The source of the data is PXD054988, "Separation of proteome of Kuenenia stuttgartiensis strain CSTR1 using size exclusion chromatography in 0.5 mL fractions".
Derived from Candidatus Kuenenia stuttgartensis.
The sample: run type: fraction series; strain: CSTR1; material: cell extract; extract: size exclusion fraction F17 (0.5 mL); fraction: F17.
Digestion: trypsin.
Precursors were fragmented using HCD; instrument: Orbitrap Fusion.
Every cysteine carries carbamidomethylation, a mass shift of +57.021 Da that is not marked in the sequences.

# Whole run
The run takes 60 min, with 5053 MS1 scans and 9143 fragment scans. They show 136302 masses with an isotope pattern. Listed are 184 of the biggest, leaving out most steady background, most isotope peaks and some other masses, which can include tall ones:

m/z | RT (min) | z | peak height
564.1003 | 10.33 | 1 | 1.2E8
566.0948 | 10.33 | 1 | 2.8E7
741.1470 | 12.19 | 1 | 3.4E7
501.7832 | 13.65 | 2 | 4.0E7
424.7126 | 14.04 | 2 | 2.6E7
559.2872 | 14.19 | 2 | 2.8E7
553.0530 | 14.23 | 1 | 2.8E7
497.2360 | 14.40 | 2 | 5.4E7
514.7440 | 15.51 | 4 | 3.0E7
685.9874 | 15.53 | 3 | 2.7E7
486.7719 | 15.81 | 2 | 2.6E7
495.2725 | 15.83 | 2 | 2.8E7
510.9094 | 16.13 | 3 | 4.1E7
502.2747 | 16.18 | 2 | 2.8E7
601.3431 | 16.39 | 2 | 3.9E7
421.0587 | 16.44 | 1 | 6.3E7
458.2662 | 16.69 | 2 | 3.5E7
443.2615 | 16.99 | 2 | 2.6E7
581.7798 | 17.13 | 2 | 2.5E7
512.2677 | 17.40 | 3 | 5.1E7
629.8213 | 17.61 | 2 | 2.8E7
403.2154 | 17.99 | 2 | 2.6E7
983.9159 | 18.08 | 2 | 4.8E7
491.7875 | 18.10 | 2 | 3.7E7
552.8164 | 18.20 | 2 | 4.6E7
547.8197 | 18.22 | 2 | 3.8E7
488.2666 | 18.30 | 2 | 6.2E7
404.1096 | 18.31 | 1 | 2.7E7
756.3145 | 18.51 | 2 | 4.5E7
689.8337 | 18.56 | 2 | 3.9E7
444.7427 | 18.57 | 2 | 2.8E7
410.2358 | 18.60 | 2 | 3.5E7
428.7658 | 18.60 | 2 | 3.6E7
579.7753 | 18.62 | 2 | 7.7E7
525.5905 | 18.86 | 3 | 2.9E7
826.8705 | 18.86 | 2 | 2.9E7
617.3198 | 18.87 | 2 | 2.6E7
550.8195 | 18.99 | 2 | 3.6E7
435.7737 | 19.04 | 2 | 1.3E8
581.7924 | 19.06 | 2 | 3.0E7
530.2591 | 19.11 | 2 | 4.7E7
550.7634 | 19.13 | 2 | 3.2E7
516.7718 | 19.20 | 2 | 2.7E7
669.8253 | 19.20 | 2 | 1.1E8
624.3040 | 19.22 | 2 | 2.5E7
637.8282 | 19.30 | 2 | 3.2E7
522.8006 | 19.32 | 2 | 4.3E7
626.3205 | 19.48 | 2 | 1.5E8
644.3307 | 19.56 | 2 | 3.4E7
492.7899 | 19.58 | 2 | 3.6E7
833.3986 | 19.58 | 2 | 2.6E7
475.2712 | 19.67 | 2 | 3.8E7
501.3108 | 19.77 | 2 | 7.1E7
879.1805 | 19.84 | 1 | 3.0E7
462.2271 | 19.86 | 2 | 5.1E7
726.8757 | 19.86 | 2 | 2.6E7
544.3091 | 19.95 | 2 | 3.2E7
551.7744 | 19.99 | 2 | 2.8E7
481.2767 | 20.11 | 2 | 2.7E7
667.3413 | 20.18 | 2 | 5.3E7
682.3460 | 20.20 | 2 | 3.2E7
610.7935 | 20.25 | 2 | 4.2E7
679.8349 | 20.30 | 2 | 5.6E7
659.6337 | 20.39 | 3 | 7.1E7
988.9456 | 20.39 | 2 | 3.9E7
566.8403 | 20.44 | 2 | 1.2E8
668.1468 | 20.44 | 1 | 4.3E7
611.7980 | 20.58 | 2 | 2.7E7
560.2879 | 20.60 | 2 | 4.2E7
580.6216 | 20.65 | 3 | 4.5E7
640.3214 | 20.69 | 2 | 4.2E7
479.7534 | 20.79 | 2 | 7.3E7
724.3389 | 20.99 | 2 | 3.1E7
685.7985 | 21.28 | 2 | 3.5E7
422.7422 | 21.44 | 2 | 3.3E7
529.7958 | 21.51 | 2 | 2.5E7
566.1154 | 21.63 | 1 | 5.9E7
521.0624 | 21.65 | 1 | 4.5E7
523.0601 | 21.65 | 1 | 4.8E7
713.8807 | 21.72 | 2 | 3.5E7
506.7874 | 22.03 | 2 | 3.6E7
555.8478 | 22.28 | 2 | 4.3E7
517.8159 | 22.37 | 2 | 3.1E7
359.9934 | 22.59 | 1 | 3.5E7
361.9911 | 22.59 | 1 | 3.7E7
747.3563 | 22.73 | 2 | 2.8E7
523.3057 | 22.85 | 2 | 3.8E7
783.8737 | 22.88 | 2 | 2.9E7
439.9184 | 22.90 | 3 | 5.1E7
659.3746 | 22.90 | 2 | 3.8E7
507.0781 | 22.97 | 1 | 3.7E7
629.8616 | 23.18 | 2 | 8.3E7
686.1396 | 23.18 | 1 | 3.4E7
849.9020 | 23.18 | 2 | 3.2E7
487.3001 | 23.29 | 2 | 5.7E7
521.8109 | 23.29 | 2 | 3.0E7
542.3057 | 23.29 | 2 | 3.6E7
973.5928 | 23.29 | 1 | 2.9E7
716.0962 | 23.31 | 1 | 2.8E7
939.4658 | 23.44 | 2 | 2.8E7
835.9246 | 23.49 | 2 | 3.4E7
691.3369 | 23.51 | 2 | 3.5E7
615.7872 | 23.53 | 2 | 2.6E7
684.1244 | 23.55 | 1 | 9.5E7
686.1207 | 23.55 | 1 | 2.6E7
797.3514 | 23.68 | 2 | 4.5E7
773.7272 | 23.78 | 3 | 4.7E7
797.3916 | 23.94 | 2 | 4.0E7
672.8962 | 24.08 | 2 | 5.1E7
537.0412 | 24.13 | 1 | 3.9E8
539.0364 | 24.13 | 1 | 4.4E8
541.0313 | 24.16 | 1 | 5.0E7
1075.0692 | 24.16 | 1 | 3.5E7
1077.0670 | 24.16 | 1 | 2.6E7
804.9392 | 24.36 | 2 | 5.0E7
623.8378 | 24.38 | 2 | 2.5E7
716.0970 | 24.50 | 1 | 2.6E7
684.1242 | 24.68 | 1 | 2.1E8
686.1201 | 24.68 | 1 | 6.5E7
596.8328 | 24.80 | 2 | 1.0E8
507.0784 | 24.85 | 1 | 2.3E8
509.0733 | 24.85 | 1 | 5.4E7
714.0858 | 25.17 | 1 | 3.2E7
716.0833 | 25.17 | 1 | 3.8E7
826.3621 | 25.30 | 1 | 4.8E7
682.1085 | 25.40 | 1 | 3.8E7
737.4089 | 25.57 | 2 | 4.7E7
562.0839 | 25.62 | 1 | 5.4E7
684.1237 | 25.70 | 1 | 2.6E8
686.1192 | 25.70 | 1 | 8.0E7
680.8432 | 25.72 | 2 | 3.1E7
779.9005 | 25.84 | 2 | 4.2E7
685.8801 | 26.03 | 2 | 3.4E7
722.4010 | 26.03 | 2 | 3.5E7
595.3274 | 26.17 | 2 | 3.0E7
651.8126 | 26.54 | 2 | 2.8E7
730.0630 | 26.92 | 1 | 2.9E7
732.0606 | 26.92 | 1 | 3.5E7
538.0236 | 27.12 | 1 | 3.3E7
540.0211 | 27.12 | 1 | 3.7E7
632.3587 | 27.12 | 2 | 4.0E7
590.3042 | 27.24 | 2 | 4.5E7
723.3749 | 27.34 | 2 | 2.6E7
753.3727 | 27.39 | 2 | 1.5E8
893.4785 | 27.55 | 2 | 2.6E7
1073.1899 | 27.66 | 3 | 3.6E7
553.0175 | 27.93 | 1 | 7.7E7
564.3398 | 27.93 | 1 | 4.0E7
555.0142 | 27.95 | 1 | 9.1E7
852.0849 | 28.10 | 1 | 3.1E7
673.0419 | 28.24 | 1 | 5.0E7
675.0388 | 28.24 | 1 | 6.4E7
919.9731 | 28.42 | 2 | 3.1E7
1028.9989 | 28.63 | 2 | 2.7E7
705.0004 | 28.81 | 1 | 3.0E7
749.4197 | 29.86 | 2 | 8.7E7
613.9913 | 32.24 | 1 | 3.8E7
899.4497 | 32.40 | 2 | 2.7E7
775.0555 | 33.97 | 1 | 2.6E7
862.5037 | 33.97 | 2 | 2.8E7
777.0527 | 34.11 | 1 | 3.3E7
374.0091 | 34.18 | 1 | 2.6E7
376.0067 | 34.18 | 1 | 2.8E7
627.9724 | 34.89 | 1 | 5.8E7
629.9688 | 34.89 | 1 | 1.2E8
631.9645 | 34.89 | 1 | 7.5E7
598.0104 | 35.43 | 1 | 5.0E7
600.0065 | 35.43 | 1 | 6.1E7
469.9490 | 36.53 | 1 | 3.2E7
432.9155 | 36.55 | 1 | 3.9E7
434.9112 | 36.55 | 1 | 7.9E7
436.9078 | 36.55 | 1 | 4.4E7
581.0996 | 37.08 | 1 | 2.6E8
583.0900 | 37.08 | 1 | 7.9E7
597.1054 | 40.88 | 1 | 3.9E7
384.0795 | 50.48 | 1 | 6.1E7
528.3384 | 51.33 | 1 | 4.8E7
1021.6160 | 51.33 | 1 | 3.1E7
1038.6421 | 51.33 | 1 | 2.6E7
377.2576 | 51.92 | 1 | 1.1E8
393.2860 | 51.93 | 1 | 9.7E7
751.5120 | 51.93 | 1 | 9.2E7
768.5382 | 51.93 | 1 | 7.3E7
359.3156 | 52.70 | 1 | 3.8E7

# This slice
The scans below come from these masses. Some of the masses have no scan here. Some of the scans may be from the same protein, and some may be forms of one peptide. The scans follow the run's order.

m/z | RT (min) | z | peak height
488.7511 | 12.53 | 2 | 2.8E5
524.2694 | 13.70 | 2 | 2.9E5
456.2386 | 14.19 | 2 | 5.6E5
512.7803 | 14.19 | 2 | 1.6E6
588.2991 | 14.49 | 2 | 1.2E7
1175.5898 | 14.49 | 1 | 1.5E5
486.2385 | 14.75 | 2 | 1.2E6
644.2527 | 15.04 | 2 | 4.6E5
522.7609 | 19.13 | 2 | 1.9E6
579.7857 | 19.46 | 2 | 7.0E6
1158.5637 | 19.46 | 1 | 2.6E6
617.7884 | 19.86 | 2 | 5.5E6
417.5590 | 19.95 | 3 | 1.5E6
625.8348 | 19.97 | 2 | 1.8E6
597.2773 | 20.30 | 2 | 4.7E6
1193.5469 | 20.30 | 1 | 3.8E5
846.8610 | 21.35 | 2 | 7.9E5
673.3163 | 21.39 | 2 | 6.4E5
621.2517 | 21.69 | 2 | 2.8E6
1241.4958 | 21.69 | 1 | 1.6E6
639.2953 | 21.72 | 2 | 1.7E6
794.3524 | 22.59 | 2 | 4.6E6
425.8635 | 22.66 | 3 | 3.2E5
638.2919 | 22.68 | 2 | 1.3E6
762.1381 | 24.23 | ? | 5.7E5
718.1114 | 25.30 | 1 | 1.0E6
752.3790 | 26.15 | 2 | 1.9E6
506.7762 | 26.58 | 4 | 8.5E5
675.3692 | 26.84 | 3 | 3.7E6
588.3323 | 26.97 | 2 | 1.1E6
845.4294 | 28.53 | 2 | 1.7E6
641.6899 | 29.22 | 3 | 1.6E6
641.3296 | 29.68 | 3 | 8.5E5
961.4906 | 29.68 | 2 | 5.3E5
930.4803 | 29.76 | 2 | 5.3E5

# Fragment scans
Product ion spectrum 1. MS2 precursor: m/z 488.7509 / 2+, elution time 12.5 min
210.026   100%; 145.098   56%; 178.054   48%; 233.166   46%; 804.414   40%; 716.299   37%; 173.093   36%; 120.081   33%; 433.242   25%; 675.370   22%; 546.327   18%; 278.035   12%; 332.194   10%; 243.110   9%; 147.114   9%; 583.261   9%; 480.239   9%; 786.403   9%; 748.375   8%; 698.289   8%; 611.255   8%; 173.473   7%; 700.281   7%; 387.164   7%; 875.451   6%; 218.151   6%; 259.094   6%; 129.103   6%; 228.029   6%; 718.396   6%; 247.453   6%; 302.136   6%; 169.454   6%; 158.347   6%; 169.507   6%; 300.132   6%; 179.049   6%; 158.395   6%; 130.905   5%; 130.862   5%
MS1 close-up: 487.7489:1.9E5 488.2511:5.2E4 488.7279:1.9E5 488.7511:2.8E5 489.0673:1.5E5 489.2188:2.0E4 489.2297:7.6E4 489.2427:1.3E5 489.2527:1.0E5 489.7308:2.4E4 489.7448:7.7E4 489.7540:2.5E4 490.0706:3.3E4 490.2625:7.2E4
Proposed peptides:
#1 TAEEITNAK (confident, 99%)
Protein: Exported protein (KsCSTR_28510, A0A2C9CKJ6, Kuenenia stuttgartiensis)
Annotation:
y1-H2O: 129.103
a2: 145.098
y1: 147.114
b2: 173.093
y2: 218.151
b3: 302.136
y3: 332.194
y4: 433.242
precursor-NH3 2+: 480.239
y5: 546.327
y6: 675.370
y7-H2O: 786.403
y7: 804.414
y8: 875.451

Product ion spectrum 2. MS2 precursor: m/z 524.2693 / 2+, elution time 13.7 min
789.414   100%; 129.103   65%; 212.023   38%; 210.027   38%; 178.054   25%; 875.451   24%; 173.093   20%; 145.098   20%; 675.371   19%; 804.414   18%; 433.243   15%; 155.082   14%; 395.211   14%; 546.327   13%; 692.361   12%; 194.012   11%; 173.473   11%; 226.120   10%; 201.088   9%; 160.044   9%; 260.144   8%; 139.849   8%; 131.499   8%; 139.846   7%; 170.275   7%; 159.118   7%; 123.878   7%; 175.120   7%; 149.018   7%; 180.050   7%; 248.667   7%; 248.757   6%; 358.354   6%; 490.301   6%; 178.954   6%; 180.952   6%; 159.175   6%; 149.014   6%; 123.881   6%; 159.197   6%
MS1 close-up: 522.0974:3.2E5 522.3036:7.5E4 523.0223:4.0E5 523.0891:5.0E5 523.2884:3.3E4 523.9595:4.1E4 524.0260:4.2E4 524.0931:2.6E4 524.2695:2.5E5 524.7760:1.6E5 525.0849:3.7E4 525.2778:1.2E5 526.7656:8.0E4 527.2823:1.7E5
Relative to scan 1, this peptide measures about 71.04 Da heavier. Recurring here: that scan's y4, y5, y6, y7 and y8.
Proposed peptides:
#1 ATAEEITNAK (confident, 99%)
Protein: Exported protein (KsCSTR_28510, A0A2C9CKJ6, Kuenenia stuttgartiensis)
Annotation:
y1-H2O: 129.103
a2: 145.098
b2-H2O: 155.082
b2: 173.093
b3-H2O: 226.120
y4: 433.243
y5: 546.327
y6: 675.371
y7: 804.414
y8: 875.451

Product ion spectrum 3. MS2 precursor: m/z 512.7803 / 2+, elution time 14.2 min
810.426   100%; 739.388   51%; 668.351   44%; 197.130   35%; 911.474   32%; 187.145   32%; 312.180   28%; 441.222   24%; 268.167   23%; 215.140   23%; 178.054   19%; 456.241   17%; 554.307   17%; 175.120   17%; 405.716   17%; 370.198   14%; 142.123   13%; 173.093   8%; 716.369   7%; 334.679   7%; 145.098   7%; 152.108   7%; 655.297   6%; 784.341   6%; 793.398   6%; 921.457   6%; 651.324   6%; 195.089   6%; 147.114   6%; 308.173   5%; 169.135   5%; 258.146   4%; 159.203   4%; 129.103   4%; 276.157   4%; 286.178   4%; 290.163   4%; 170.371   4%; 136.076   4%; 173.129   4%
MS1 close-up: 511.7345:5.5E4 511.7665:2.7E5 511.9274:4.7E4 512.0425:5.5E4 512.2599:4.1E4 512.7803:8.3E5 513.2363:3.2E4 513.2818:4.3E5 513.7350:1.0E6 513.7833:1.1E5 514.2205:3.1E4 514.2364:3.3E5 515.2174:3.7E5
Proposed peptides:
#1 LTAANIEHR (confident, 99%)
Protein: GDP-4-keto-6-deoxy-D-mannose 3-dehydratase (rfbE_4, A0A2C9CFW4, Kuenenia stuttgartiensis)
Annotation:
int. TA-CO: 145.098
int. TA: 173.093
y1: 175.120
a2: 187.145
b2-H2O: 197.130
b2: 215.140
b3-H2O: 268.167
b3: 286.178
y2: 312.180
y5 2+: 334.679
y6 2+: 370.198
y7 2+: 405.716
y3: 441.222
y8 2+: 456.241
y4: 554.307
y5-NH3: 651.324
y5: 668.351
y6: 739.388
y7-NH3: 793.398
y7: 810.426
y8: 911.474

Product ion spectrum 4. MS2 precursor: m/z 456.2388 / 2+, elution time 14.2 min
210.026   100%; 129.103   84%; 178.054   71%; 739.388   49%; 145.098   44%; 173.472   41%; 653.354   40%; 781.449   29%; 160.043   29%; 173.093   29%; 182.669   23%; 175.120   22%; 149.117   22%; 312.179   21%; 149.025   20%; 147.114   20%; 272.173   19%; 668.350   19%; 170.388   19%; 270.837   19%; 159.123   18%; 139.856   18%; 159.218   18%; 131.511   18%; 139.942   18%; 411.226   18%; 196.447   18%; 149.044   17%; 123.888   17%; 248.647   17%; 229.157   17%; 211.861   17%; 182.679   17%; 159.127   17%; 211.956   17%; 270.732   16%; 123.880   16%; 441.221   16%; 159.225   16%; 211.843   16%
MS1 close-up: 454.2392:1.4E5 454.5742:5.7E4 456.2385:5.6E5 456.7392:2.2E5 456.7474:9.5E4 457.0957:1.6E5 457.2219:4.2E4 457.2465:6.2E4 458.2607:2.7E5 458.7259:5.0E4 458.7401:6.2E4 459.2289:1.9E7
Against scan 3, this peptide measures about 113.08 Da lighter. The two peak together, so the shorter may have broken off the longer in the ion source. The peaks in common include that scan's y1, y2, y3, y5 and y6. Moved by the same mass: that scan's b3 to 173.093 (b2 here).
Proposed peptides:
#1 TAANIEHR (confident, 98%)
Protein: GDP-4-keto-6-deoxy-D-mannose 3-dehydratase (rfbE_4, A0A2C9CFW4, Kuenenia stuttgartiensis)
Annotation:
a2: 145.098
b2: 173.093
y1: 175.120
y2: 312.179
y3: 441.221
y5: 668.350
y6: 739.388

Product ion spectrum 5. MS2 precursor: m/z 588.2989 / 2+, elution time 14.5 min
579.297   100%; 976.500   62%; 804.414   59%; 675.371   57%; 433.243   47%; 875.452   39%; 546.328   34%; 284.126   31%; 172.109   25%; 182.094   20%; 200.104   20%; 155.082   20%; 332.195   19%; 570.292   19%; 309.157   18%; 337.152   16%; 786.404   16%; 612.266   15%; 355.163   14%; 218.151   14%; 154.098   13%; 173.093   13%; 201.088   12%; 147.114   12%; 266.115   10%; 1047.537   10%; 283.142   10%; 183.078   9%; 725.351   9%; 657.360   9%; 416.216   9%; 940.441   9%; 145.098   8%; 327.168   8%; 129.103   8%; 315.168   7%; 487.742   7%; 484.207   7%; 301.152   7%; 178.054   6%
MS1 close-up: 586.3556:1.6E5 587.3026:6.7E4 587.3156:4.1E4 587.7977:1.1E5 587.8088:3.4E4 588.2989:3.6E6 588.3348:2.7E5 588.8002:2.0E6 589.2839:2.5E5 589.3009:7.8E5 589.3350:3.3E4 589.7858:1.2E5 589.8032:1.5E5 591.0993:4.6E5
Compared with scan 2, the neutral mass is about 128.06 Da heavier. Recurring here: that scan's y4, y5, y6, y7 and y8. Moved by the same mass: that scan's b2 to 301.152 (b3 here).
Proposed peptides:
#1 QATAEEITNAK (confident, 99%)
Protein: Exported protein (KsCSTR_28510, A0A2C9CKJ6, Kuenenia stuttgartiensis)
Annotation:
y1-H2O: 129.103
int. AT-CO: 145.098
y1: 147.114
int. AT-H2O: 155.082
a2: 172.109
int. AT: 173.093
b2-H2O: 182.094
b2-NH3: 183.078
b2: 200.104
int. AE: 201.088
y2: 218.151
b3-H2O: 283.142
b3-NH3: 284.126
b3: 301.152
y3-NH3: 315.168
y3: 332.195
b4-NH3: 355.163
y4-NH3: 416.216
y4: 433.243
b5-NH3: 484.207
y5: 546.328
precursor-H2O 2+: 579.297
b6-H2O: 612.266
y6-H2O: 657.360
y6: 675.371
b7-H2O: 725.351
y7-H2O: 786.404
y7: 804.414
y8: 875.452
b9-H2O: 940.441
y9: 976.500
y10: 1047.537

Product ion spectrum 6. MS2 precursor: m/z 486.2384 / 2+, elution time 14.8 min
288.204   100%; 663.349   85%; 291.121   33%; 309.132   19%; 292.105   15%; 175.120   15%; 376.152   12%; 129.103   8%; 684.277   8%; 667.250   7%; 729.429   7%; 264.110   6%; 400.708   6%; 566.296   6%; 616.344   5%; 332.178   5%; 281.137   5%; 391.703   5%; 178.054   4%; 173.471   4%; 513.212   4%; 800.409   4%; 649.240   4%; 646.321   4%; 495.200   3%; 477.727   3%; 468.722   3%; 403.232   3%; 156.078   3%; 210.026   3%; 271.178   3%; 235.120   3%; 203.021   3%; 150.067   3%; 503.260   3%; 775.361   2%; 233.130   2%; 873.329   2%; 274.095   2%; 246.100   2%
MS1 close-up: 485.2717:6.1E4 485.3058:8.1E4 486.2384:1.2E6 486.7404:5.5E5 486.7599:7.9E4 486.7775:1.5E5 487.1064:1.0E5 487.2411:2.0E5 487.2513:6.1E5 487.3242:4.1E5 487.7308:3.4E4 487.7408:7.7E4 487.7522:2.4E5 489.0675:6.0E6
Proposed peptides:
#1 GNHPYDIR (confident, 99%)
Protein: GDP-4-keto-6-deoxy-D-mannose 3-dehydratase (rfbE_4, A0A2C9CFW4, Kuenenia stuttgartiensis)
Annotation:
y1: 175.120
int. HP: 235.120
y2-NH3: 271.178
a3: 281.137
y2: 288.204
b3-H2O: 291.121
b3-NH3: 292.105
b3: 309.132
y5 2+: 332.178
int. PYD: 376.152
y6-H2O 2+: 391.703
y6 2+: 400.708
y3: 403.232
precursor-NH3 2+: 477.727
int. HPYD: 513.212
y4: 566.296
y5-NH3: 646.321
y5: 663.349
b6-NH3: 667.250
b6: 684.277
y6: 800.409

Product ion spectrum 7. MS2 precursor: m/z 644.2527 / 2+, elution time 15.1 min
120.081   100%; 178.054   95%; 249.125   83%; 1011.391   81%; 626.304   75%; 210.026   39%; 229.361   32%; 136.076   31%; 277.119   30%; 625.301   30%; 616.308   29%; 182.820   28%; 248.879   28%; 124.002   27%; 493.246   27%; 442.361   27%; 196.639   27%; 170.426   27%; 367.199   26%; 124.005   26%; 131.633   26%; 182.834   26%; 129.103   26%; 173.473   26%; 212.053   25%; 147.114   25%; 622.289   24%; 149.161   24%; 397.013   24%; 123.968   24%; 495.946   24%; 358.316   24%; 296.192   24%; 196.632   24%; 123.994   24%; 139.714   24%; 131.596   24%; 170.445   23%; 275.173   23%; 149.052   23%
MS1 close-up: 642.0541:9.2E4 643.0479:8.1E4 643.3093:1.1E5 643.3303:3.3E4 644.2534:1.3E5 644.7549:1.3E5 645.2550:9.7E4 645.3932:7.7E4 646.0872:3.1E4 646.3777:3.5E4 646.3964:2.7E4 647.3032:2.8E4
Proposed peptides:
#1 FEDNCESMGAK (confident, 99%)
Protein: GDP-4-keto-6-deoxy-D-mannose 3-dehydratase (rfbE_4, A0A2C9CFW4, Kuenenia stuttgartiensis)
Annotation:
immonium F: 120.081
y1-H2O: 129.103
y1: 147.114
a2: 249.125
y3: 275.173
b2: 277.119
y5: 493.246
y6: 622.289
y9: 1011.391

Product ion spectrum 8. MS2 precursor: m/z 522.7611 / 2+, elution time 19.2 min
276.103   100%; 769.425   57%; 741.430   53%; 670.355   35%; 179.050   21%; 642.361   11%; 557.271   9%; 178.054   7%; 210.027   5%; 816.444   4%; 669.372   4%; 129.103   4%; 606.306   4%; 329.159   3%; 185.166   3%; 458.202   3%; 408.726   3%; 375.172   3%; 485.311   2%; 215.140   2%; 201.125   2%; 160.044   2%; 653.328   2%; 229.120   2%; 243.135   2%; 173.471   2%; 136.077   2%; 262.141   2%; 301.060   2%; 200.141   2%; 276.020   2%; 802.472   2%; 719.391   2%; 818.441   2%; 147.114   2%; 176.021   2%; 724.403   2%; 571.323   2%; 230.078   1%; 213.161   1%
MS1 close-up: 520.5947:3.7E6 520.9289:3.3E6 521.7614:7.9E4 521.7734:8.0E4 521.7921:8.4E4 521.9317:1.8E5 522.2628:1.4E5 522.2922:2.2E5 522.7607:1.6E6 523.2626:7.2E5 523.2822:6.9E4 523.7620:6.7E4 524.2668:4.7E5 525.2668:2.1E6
Proposed peptides:
#1 RGDEVIVPC (confident, 99%)
Protein: GDP-4-keto-6-deoxy-D-mannose 3-dehydratase (rfbE_4, A0A2C9CFW4, Kuenenia stuttgartiensis)
Annotation:
y1: 179.050
int. VI-CO: 185.166
int. EV-CO: 201.125
int. VI: 213.161
int. EV: 229.120
y2: 276.103
b3: 329.159
y3: 375.172
b4: 458.202
b5: 557.271
a6: 642.361
b6-NH3: 653.328
b6: 670.355
a7: 741.430
b7: 769.425

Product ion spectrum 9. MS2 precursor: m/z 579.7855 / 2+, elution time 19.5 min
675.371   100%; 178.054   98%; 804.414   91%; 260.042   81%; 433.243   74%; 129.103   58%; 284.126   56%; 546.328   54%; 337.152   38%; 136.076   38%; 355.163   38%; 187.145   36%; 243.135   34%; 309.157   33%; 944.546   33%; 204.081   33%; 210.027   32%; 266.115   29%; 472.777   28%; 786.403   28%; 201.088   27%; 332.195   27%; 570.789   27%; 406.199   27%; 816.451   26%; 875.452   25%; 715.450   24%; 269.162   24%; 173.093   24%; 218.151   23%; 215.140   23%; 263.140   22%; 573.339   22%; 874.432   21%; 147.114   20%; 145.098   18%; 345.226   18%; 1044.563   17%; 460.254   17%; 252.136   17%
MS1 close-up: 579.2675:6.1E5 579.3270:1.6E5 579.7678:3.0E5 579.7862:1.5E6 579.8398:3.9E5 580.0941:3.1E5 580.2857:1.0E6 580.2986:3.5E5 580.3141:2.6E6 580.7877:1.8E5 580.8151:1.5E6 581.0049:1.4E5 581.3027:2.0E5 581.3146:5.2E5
Relative to scan 5, the neutral mass is about 17.03 Da lighter. Recurring here: scan 5's y1, y2, y3, y4, y5, y6, y7 and y8. Moved by the same mass: that scan's b3 to 284.126.
Proposed peptides:
#1 [Gln->pyro-Glu]-QATAEEITNAK (confident, 99%)
Protein: Exported protein (KsCSTR_28510, A0A2C9CKJ6, Kuenenia stuttgartiensis)
Annotation:
y1-H2O: 129.103
int. AT-CO: 145.098
y1: 147.114
int. AT: 173.093
int. IT-CO: 187.145
int. AE: 201.088
int. IT: 215.140
y2: 218.151
int. EI: 243.135
b3-H2O: 266.115
b3: 284.126
y3: 332.195
b4-H2O: 337.152
b4: 355.163
y4: 433.243
y5: 546.328
precursor-H2O 2+: 570.789
y6: 675.371
y7-H2O: 786.403
y7: 804.414
y8: 875.452

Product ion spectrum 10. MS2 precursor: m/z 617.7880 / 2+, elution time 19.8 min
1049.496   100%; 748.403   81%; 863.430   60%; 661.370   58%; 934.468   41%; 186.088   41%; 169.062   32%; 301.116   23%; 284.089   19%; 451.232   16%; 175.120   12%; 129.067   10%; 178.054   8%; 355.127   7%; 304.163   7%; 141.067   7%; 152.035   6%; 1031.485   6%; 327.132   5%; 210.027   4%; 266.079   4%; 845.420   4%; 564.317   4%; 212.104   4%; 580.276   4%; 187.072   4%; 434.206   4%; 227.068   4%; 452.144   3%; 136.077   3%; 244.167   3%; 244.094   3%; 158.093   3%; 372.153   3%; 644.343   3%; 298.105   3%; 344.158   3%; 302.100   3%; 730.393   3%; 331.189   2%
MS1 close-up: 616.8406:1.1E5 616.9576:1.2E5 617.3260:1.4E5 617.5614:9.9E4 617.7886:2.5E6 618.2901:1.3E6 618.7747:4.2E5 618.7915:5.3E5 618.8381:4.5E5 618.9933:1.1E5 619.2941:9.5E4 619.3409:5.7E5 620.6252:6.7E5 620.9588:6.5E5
Proposed peptides:
#1 GQDADSPIFER (confident, 99%)
Protein: GDP-4-keto-6-deoxy-D-mannose 3-dehydratase (rfbE_4, A0A2C9CFW4, Kuenenia stuttgartiensis)
Annotation:
a2: 158.093
b2-NH3: 169.062
y1: 175.120
b2: 186.088
int. DA: 187.072
int. QD: 244.094
b3-NH3: 284.089
b3: 301.116
int. DAD: 302.100
y2: 304.163
y5 2+: 331.189
a4: 344.158
b4-NH3: 355.127
b4: 372.153
y3-NH3: 434.206
y3: 451.232
y4: 564.317
y10-H2O 2+: 580.276
y5-NH3: 644.343
y5: 661.370
y6-H2O: 730.393
y6: 748.403
y7-H2O: 845.420
y7: 863.430
y8: 934.468
y9-H2O: 1031.485
y9: 1049.496

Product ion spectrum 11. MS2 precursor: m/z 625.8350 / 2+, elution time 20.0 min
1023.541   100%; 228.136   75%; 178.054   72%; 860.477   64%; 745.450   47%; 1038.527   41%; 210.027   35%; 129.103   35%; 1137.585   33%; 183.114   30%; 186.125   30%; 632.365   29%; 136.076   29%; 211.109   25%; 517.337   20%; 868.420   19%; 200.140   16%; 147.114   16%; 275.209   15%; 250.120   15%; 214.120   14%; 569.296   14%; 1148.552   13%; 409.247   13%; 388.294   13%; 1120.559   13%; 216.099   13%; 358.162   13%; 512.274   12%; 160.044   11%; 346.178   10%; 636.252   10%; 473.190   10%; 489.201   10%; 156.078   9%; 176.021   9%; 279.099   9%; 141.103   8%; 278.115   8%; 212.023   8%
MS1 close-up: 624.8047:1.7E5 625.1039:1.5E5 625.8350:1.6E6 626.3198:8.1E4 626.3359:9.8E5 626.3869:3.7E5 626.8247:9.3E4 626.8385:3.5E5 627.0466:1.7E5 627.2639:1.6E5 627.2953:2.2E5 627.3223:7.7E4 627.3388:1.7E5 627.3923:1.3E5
Proposed peptides:
#1 LNYDIDELKK (confident, 99%)
Protein: GDP-4-keto-6-deoxy-D-mannose 3-dehydratase (rfbE_4, A0A2C9CFW4, Kuenenia stuttgartiensis)
Annotation:
y1-H2O: 129.103
immonium Y: 136.076
y1: 147.114
a2: 200.140
b2-NH3: 211.109
b2: 228.136
int. NY-CO: 250.120
y2: 275.209
int. NY: 278.115
int. YD: 279.099
int. IDE: 358.162
y3: 388.294
int. DIDE: 473.190
b4-NH3: 489.201
y8 2+: 512.274
y4: 517.337
y9 2+: 569.296
y5: 632.365
y6: 745.450
y7: 860.477
y8: 1023.541
y9-NH3: 1120.559
y9: 1137.585

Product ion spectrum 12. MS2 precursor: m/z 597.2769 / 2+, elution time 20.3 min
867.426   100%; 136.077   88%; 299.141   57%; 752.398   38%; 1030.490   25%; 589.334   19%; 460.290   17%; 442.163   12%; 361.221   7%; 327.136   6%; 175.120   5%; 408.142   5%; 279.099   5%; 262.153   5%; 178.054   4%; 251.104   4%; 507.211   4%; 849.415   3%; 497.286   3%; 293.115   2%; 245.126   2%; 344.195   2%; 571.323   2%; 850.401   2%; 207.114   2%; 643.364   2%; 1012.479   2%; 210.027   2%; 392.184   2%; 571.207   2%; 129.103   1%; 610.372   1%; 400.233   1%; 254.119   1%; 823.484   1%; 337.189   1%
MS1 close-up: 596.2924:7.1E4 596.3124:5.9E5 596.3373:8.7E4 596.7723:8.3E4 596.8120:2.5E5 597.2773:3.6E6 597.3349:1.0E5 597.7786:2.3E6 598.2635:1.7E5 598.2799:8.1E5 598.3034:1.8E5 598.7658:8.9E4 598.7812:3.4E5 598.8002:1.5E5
Proposed peptides:
#1 YYDYEVVSR (confident, 99%)
Protein: GDP-4-keto-6-deoxy-D-mannose 3-dehydratase (rfbE_4, A0A2C9CFW4, Kuenenia stuttgartiensis)
Annotation:
immonium Y: 136.077
y1: 175.120
y2-NH3: 245.126
int. YD-CO: 251.104
y2: 262.153
int. YD: 279.099
int. YE: 293.115
a2: 299.141
b2: 327.136
y3-NH3: 344.195
y3: 361.221
int. YEV: 392.184
int. DYE: 408.142
b3: 442.163
y4: 460.290
int. DYEV: 507.211
int. YDYE: 571.207
y5-H2O: 571.323
y5: 589.334
y6: 752.398
y7-H2O: 849.415
y7-NH3: 850.401
y7: 867.426
y8-H2O: 1012.479
y8: 1030.490

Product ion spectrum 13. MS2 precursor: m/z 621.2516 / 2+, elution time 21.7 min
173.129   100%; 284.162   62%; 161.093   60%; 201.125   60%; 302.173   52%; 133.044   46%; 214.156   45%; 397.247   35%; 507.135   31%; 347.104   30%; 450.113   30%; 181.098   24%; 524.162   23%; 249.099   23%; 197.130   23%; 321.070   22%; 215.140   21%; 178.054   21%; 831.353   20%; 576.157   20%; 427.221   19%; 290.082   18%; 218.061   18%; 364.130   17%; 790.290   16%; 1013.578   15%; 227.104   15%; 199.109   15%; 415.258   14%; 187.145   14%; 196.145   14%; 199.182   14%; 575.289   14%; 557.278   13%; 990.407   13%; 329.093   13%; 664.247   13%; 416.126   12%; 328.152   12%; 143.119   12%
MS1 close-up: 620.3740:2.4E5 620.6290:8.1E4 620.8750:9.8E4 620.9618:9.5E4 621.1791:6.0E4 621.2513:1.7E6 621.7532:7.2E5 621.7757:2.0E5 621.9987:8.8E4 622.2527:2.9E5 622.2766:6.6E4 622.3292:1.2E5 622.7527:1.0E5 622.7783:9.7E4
Proposed peptides:
#1 SITLCCEGCAA (confident, 99%)
Protein: Exported protein (KsCSTR_28510, A0A2C9CKJ6, Kuenenia stuttgartiensis)
Annotation:
immonium C(cam): 133.044
y2: 161.093
a2: 173.129
b2: 201.125
b3-H2O: 284.162
b3: 302.173
int. CEG-H2O: 329.093
int. CEG: 347.104
b4-H2O: 397.247
b4: 415.258
int. CCE: 450.113
int. CCEG: 507.135
b5-H2O: 557.278
b5: 575.289

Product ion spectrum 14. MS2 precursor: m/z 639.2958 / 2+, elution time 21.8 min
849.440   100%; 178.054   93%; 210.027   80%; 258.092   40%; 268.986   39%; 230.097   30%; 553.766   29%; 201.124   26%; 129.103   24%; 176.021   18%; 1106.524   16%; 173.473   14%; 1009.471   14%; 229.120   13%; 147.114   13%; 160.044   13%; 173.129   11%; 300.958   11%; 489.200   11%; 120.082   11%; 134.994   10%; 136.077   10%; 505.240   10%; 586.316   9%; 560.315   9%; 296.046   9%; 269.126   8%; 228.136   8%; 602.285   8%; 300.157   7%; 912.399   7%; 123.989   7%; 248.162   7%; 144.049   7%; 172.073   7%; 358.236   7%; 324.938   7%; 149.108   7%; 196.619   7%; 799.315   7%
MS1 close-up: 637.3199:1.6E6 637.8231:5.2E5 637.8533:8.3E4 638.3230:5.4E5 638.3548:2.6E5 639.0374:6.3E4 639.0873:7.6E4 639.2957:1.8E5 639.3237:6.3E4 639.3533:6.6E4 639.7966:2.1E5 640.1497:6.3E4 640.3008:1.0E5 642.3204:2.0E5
Proposed peptides:
#1 GNPCPFDEITK (confident, 99%)
Protein: GDP-4-keto-6-deoxy-D-mannose 3-dehydratase (rfbE_4, A0A2C9CFW4, Kuenenia stuttgartiensis)
Annotation:
immonium F: 120.082
y1-H2O: 129.103
y1: 147.114
b2: 172.073
y2: 248.162
b3: 269.126
int. PFDE: 489.200
y8 2+: 505.240
y9 2+: 553.766
int. PFDEI: 602.285
y7: 849.440
y8: 1009.471
y9: 1106.524

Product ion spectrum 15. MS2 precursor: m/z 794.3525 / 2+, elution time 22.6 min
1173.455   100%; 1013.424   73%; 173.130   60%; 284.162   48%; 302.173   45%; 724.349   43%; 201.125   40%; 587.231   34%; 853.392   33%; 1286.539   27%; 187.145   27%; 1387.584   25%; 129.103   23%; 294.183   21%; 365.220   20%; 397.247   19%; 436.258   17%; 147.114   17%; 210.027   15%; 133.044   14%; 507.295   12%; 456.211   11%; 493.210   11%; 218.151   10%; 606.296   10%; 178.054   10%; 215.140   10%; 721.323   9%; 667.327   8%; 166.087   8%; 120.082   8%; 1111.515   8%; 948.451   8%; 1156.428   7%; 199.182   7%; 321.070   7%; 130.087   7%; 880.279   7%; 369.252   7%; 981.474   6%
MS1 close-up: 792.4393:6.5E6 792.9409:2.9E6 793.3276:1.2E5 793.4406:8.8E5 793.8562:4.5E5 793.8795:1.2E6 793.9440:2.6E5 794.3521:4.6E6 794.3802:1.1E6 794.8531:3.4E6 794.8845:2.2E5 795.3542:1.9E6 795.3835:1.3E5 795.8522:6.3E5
Relative to scan 13, the neutral mass is about 346.20 Da heavier. Shared peaks include scan 13's b2 and b3. Shifted by that mass: scan 13's y2 to 507.295 (y5 here).
Proposed peptides:
#1 SITLCCEGCAAAFK (confident, 99%)
Protein: Exported protein (KsCSTR_28510, A0A2C9CKJ6, Kuenenia stuttgartiensis)
Annotation:
immonium F: 120.082
y1-H2O: 129.103
y1-NH3: 130.087
immonium C(cam): 133.044
y1: 147.114
a2: 173.130
int. IT-CO: 187.145
b2: 201.125
int. IT: 215.140
b3-H2O: 284.162
y2: 294.183
b3: 302.173
int. CC: 321.070
y3: 365.220
b4-H2O: 397.247
y4: 436.258
y5: 507.295
y10 2+: 587.231
y6: 667.327
y7: 724.349
y8: 853.392
y9: 1013.424
y10-NH3: 1156.428
y10: 1173.455
y11: 1286.539
y12: 1387.584

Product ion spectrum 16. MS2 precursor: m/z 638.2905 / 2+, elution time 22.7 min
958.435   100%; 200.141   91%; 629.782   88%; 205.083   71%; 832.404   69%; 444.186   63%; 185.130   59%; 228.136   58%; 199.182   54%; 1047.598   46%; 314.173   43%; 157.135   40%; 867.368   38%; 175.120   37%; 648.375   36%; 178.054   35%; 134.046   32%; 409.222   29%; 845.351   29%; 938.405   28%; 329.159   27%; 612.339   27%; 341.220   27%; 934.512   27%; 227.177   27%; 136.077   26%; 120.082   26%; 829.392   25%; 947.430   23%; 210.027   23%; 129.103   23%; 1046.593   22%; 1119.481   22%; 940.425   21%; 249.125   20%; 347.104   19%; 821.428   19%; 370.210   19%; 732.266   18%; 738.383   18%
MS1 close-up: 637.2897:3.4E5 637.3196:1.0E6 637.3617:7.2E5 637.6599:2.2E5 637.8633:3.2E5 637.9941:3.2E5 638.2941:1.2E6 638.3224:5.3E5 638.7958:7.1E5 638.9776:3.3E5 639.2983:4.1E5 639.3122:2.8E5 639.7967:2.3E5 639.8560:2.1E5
Proposed peptides:
#1 RGDDFFEAYR (confident, 99%)
Protein: GDP-4-keto-6-deoxy-D-mannose 3-dehydratase (rfbE_4, A0A2C9CFW4, Kuenenia stuttgartiensis)
Annotation:
immonium F: 120.082
immonium Y: 136.077
y1: 175.120
b3: 329.159
y3: 409.222
b4: 444.186
precursor-NH3 2+: 629.782
y6: 832.404
b7: 867.368
b8: 938.405
y7: 947.430
y9: 1119.481

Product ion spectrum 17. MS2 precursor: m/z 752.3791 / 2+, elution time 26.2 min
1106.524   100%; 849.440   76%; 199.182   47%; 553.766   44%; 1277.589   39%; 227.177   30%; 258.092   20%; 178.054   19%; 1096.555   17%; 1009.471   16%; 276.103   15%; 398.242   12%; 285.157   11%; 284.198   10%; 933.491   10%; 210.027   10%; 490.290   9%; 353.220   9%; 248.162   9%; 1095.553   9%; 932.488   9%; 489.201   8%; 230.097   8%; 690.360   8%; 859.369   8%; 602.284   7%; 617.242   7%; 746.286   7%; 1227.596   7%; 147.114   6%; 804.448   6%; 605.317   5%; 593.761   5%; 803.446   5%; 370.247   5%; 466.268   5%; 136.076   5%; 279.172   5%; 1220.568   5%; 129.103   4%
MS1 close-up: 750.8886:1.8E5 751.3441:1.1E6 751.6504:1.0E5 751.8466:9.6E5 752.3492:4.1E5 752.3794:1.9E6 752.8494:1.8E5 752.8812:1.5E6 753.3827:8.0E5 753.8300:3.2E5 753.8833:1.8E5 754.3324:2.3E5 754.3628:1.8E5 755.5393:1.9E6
Relative to scan 14, this peptide measures about 226.17 Da heavier. Shared peaks include scan 14's y1, y2, y7, y8, y9 and y9 2+. Shifted by that mass: scan 14's b2 to 398.242 (b4 here).
Proposed peptides:
#1 ILGNPCPFDEITK (confident, 99%)
Protein: GDP-4-keto-6-deoxy-D-mannose 3-dehydratase (rfbE_4, A0A2C9CFW4, Kuenenia stuttgartiensis)
Annotation:
y1-H2O: 129.103
y1: 147.114
a2: 199.182
b2: 227.177
int. PC-CO: 230.097
y2: 248.162
int. PC: 258.092
b3: 284.198
int. LGN: 285.157
a4: 370.247
b4: 398.242
int. PFDE: 489.201
y4: 490.290
y9 2+: 553.766
int. PFDEI: 602.284
y5: 605.317
int. PCPFD: 617.242
int. PCPFDE: 746.286
y7: 849.440
y8: 1009.471
y9: 1106.524
y10: 1220.568
y11: 1277.589

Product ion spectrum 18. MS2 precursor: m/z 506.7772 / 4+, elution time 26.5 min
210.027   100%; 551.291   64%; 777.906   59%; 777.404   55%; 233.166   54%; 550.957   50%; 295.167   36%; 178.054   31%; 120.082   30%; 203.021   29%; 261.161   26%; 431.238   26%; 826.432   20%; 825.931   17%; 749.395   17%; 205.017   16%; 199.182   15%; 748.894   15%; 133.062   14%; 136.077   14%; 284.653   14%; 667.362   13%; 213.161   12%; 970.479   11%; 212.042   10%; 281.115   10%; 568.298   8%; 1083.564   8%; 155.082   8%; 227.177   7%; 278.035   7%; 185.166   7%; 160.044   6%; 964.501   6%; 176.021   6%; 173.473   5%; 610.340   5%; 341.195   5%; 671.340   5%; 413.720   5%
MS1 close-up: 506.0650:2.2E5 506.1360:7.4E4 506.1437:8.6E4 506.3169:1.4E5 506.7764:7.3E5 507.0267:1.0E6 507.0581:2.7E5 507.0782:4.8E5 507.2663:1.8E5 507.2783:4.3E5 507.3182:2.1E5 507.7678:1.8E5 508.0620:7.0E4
Proposed peptides:
#1 FILPGYNVRPGEIHGAAGR (confident, 99%)
Protein: GDP-4-keto-6-deoxy-D-mannose 3-dehydratase (rfbE_4, A0A2C9CFW4, Kuenenia stuttgartiensis)
Annotation:
immonium F: 120.082
immonium Y: 136.077
a2: 233.166
b2: 261.161
y6 2+: 284.653
y7 2+: 341.195
y5: 431.238
y6: 568.298
y12 2+: 610.340
y13 2+: 667.362
y14 2+: 748.894
y14 2+ M+1: 749.395
y15 2+: 777.404
y15 2+ M+1: 777.906
y10: 964.501

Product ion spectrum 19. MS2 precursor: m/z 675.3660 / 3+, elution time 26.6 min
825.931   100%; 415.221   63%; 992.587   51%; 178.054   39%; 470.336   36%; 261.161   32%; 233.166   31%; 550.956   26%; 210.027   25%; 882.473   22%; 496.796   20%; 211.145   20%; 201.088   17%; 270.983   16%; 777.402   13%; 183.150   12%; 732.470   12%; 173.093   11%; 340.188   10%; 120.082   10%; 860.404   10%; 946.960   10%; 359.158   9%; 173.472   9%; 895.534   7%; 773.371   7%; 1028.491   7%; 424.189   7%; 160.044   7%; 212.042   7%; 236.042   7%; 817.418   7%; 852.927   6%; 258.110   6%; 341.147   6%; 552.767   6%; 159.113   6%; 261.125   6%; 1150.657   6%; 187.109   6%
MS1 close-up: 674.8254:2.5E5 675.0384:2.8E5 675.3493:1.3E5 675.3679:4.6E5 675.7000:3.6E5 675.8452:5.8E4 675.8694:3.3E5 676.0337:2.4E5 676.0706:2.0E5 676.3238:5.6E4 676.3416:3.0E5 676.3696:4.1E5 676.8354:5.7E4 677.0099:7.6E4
Proposed peptides:
#1 FILPGYNVRPGEIHGAAGR (possible, 60%)
#2 none of these (possible, 40%)
Protein: GDP-4-keto-6-deoxy-D-mannose 3-dehydratase (rfbE_4, A0A2C9CFW4, Kuenenia stuttgartiensis), if the peptide is right
Annotation:
immonium F: 120.082
a2: 233.166
b2: 261.161
y16 3+: 550.956
y15 2+: 777.402
b15-NH3 2+: 817.418
b15 2+: 825.931
y17 2+: 882.473

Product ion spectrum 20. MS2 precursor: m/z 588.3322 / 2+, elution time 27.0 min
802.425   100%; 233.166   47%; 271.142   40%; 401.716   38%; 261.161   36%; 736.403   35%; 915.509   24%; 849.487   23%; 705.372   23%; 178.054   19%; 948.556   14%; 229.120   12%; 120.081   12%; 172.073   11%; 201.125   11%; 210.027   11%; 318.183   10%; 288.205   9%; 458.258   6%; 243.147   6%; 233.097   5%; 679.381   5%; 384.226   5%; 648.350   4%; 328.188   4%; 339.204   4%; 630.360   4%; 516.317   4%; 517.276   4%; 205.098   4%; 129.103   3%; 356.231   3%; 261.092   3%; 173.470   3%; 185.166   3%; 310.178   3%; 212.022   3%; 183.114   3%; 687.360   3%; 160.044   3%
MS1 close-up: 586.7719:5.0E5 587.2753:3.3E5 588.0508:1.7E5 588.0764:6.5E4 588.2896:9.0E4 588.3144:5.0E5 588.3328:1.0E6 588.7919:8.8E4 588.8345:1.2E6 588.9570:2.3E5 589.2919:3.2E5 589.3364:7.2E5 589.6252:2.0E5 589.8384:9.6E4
Proposed peptides:
#1 FILPGYNVRP (probable, 85%)
#2 none of these (unlikely, 15%)
Protein: GDP-4-keto-6-deoxy-D-mannose 3-dehydratase (rfbE_4, A0A2C9CFW4, Kuenenia stuttgartiensis)
Annotation:
immonium F: 120.081
a2: 233.166
b2: 261.161
b3-H2O: 356.231
y7 2+: 401.716
y8 2+: 458.258
y5: 648.350
int. PGYNVR: 687.360
y6: 705.372
y7: 802.425
y8: 915.509

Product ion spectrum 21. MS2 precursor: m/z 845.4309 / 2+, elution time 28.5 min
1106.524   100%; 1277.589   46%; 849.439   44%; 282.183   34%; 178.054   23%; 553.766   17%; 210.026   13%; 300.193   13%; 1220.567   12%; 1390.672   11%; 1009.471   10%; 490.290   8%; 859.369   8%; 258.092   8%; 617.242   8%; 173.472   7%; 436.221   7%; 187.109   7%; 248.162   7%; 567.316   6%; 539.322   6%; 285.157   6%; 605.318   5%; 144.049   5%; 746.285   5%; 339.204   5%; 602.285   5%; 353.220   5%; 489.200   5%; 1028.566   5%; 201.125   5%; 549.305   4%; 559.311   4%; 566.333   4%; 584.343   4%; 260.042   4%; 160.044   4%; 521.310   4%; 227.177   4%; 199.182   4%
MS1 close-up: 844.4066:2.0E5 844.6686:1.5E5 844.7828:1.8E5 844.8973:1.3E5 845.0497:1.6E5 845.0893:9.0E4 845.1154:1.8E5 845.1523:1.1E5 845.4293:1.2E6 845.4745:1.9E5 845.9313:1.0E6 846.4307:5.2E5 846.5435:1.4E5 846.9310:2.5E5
Relative to scan 17, this peptide measures about 186.10 Da heavier. The peaks in common include that scan's y4, y5, y7, y8, y9, y9 2+, y10 and y11. Moved by the same mass: scan 17's b4 to 584.343 (b6 here).
Proposed peptides:
#1 VSILGNPCPFDEITK (confident, 99%)
Protein: GDP-4-keto-6-deoxy-D-mannose 3-dehydratase (rfbE_4, A0A2C9CFW4, Kuenenia stuttgartiensis)
Annotation:
b2: 187.109
int. IL-CO: 199.182
int. SI: 201.125
int. IL: 227.177
y2: 248.162
int. PC: 258.092
b3-H2O: 282.183
int. LGN: 285.157
b3: 300.193
int. PFDE: 489.200
y4: 490.290
y9 2+: 553.766
b6-H2O: 566.333
b6-NH3: 567.316
b6: 584.343
int. PFDEI: 602.285
y5: 605.318
int. PCPFD: 617.242
int. PCPFDE: 746.285
y7: 849.439
y8: 1009.471
y9: 1106.524
y10: 1220.567
y11: 1277.589
y12: 1390.672

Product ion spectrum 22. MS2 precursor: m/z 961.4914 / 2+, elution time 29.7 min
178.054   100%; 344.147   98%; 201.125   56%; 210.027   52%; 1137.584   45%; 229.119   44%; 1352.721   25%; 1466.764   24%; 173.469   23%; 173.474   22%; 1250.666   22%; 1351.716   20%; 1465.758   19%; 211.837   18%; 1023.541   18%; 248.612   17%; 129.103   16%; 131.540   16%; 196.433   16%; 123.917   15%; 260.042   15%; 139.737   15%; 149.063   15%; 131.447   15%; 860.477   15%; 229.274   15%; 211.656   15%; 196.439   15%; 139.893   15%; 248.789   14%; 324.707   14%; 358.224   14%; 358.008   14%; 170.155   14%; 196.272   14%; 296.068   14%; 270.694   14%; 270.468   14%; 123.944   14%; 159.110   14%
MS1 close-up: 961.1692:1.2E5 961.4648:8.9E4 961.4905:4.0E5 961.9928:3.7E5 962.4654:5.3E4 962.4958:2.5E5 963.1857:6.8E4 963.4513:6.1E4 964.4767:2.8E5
Compared with scan 11, the neutral mass is about 671.31 Da heavier. The peaks in common include that scan's y7, y8 and y9.
Proposed peptides:
#1 DIDLNTLNYDIDELKK (confident, 99%)
Protein: GDP-4-keto-6-deoxy-D-mannose 3-dehydratase (rfbE_4, A0A2C9CFW4, Kuenenia stuttgartiensis)
Annotation:
y1-H2O: 129.103
a2: 201.125
b2: 229.119
b3: 344.147
y7: 860.477
y8: 1023.541
y9: 1137.584
y10: 1250.666
y11: 1351.716
y11 M+1: 1352.721
y12: 1465.758
y12 M+1: 1466.764

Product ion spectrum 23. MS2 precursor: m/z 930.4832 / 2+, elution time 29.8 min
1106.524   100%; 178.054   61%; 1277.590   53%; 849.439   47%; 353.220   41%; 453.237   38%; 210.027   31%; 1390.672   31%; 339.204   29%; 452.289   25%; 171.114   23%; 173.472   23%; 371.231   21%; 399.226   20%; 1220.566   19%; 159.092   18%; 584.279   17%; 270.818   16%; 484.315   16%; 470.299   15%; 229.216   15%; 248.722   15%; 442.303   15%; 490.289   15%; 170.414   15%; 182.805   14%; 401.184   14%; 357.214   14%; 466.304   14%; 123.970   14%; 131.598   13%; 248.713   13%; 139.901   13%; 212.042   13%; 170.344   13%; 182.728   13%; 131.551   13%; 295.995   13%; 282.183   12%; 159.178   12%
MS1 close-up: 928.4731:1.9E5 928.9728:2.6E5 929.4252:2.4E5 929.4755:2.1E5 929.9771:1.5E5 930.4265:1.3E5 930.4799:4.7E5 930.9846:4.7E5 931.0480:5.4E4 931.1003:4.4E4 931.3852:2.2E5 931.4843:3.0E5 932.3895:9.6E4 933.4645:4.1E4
Compared with scan 21, the neutral mass is about 170.10 Da heavier. The peaks in common include that scan's y4, y7, y9, y10, y11 and y12. Moved by the same mass: scan 21's b2 to 357.214 (b4 here), b3 to 470.299 (b5 here).
Proposed peptides:
#1 VAVSILGNPCPFDEITK (confident, 99%)
Protein: GDP-4-keto-6-deoxy-D-mannose 3-dehydratase (rfbE_4, A0A2C9CFW4, Kuenenia stuttgartiensis)
Annotation:
b2: 171.114
b4-H2O: 339.204
b4: 357.214
int. AVSI: 371.231
a5: 442.303
b5-H2O: 452.289
b5: 470.299
y4: 490.289
y7: 849.439
y9: 1106.524
y10: 1220.566
y11: 1277.590
y12: 1390.672

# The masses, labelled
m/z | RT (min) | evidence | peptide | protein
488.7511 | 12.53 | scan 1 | TAEEITNAK | Exported protein (A0A2C9CKJ6)
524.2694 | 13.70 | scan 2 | ATAEEITNAK | Exported protein (A0A2C9CKJ6)
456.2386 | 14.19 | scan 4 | TAANIEHR | GDP-4-keto-6-deoxy-D-mannose 3-dehydratase (A0A2C9CFW4)
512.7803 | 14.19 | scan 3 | LTAANIEHR | GDP-4-keto-6-deoxy-D-mannose 3-dehydratase (A0A2C9CFW4)
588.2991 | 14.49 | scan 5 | QATAEEITNAK | Exported protein (A0A2C9CKJ6)
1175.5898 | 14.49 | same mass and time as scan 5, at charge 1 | QATAEEITNAK | Exported protein (A0A2C9CKJ6)
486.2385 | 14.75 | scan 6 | GNHPYDIR | GDP-4-keto-6-deoxy-D-mannose 3-dehydratase (A0A2C9CFW4)
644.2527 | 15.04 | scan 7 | FEDNCESMGAK | GDP-4-keto-6-deoxy-D-mannose 3-dehydratase (A0A2C9CFW4)
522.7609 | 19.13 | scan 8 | RGDEVIVPC | GDP-4-keto-6-deoxy-D-mannose 3-dehydratase (A0A2C9CFW4)
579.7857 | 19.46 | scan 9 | [Gln->pyro-Glu]-QATAEEITNAK | Exported protein (A0A2C9CKJ6)
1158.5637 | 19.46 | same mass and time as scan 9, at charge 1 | [Gln->pyro-Glu]-QATAEEITNAK | Exported protein (A0A2C9CKJ6)
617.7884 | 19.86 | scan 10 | GQDADSPIFER | GDP-4-keto-6-deoxy-D-mannose 3-dehydratase (A0A2C9CFW4)
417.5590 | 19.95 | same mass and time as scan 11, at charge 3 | LNYDIDELKK | GDP-4-keto-6-deoxy-D-mannose 3-dehydratase (A0A2C9CFW4)
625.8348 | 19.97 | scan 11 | LNYDIDELKK | GDP-4-keto-6-deoxy-D-mannose 3-dehydratase (A0A2C9CFW4)
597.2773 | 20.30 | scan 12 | YYDYEVVSR | GDP-4-keto-6-deoxy-D-mannose 3-dehydratase (A0A2C9CFW4)
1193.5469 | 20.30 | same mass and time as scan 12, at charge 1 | YYDYEVVSR | GDP-4-keto-6-deoxy-D-mannose 3-dehydratase (A0A2C9CFW4)
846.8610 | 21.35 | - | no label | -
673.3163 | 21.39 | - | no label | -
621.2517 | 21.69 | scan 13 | SITLCCEGCAA | Exported protein (A0A2C9CKJ6)
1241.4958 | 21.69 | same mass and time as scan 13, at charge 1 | SITLCCEGCAA | Exported protein (A0A2C9CKJ6)
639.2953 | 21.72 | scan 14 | GNPCPFDEITK | GDP-4-keto-6-deoxy-D-mannose 3-dehydratase (A0A2C9CFW4)
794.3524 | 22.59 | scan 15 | SITLCCEGCAAAFK | Exported protein (A0A2C9CKJ6)
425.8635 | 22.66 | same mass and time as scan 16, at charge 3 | RGDDFFEAYR | GDP-4-keto-6-deoxy-D-mannose 3-dehydratase (A0A2C9CFW4)
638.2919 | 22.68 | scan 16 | RGDDFFEAYR | GDP-4-keto-6-deoxy-D-mannose 3-dehydratase (A0A2C9CFW4)
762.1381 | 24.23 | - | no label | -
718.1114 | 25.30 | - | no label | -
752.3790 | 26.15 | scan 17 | ILGNPCPFDEITK | GDP-4-keto-6-deoxy-D-mannose 3-dehydratase (A0A2C9CFW4)
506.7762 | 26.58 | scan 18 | FILPGYNVRPGEIHGAAGR | GDP-4-keto-6-deoxy-D-mannose 3-dehydratase (A0A2C9CFW4)
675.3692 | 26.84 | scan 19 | FILPGYNVRPGEIHGAAGR (uncertain) | GDP-4-keto-6-deoxy-D-mannose 3-dehydratase (A0A2C9CFW4), if the peptide is right
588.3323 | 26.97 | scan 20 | FILPGYNVRP | GDP-4-keto-6-deoxy-D-mannose 3-dehydratase (A0A2C9CFW4)
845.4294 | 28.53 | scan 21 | VSILGNPCPFDEITK | GDP-4-keto-6-deoxy-D-mannose 3-dehydratase (A0A2C9CFW4)
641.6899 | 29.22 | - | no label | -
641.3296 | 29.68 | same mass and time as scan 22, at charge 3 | DIDLNTLNYDIDELKK | GDP-4-keto-6-deoxy-D-mannose 3-dehydratase (A0A2C9CFW4)
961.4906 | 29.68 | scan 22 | DIDLNTLNYDIDELKK | GDP-4-keto-6-deoxy-D-mannose 3-dehydratase (A0A2C9CFW4)
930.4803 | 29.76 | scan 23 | VAVSILGNPCPFDEITK | GDP-4-keto-6-deoxy-D-mannose 3-dehydratase (A0A2C9CFW4)

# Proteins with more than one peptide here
- Scans 1, 2, 5, 9, 13 and 15: 5 peptides of Exported protein (KsCSTR_28510, A0A2C9CKJ6, Kuenenia stuttgartiensis). These scans cover residues 36-46 and 68-81 of its 100 residues.
- Scans 3, 4, 6, 7, 8, 10, 11, 12, 14, 16, 17, 18, 20, 21, 22 and 23: 16 peptides of GDP-4-keto-6-deoxy-D-mannose 3-dehydratase (rfbE_4, A0A2C9CFW4, Kuenenia stuttgartiensis). These scans cover residues 76-84, 105-120, 130-146, 156-166, 219-258, 321-329, 344-352 and 366-373 of its 386 residues. Scan 19 may belong here too.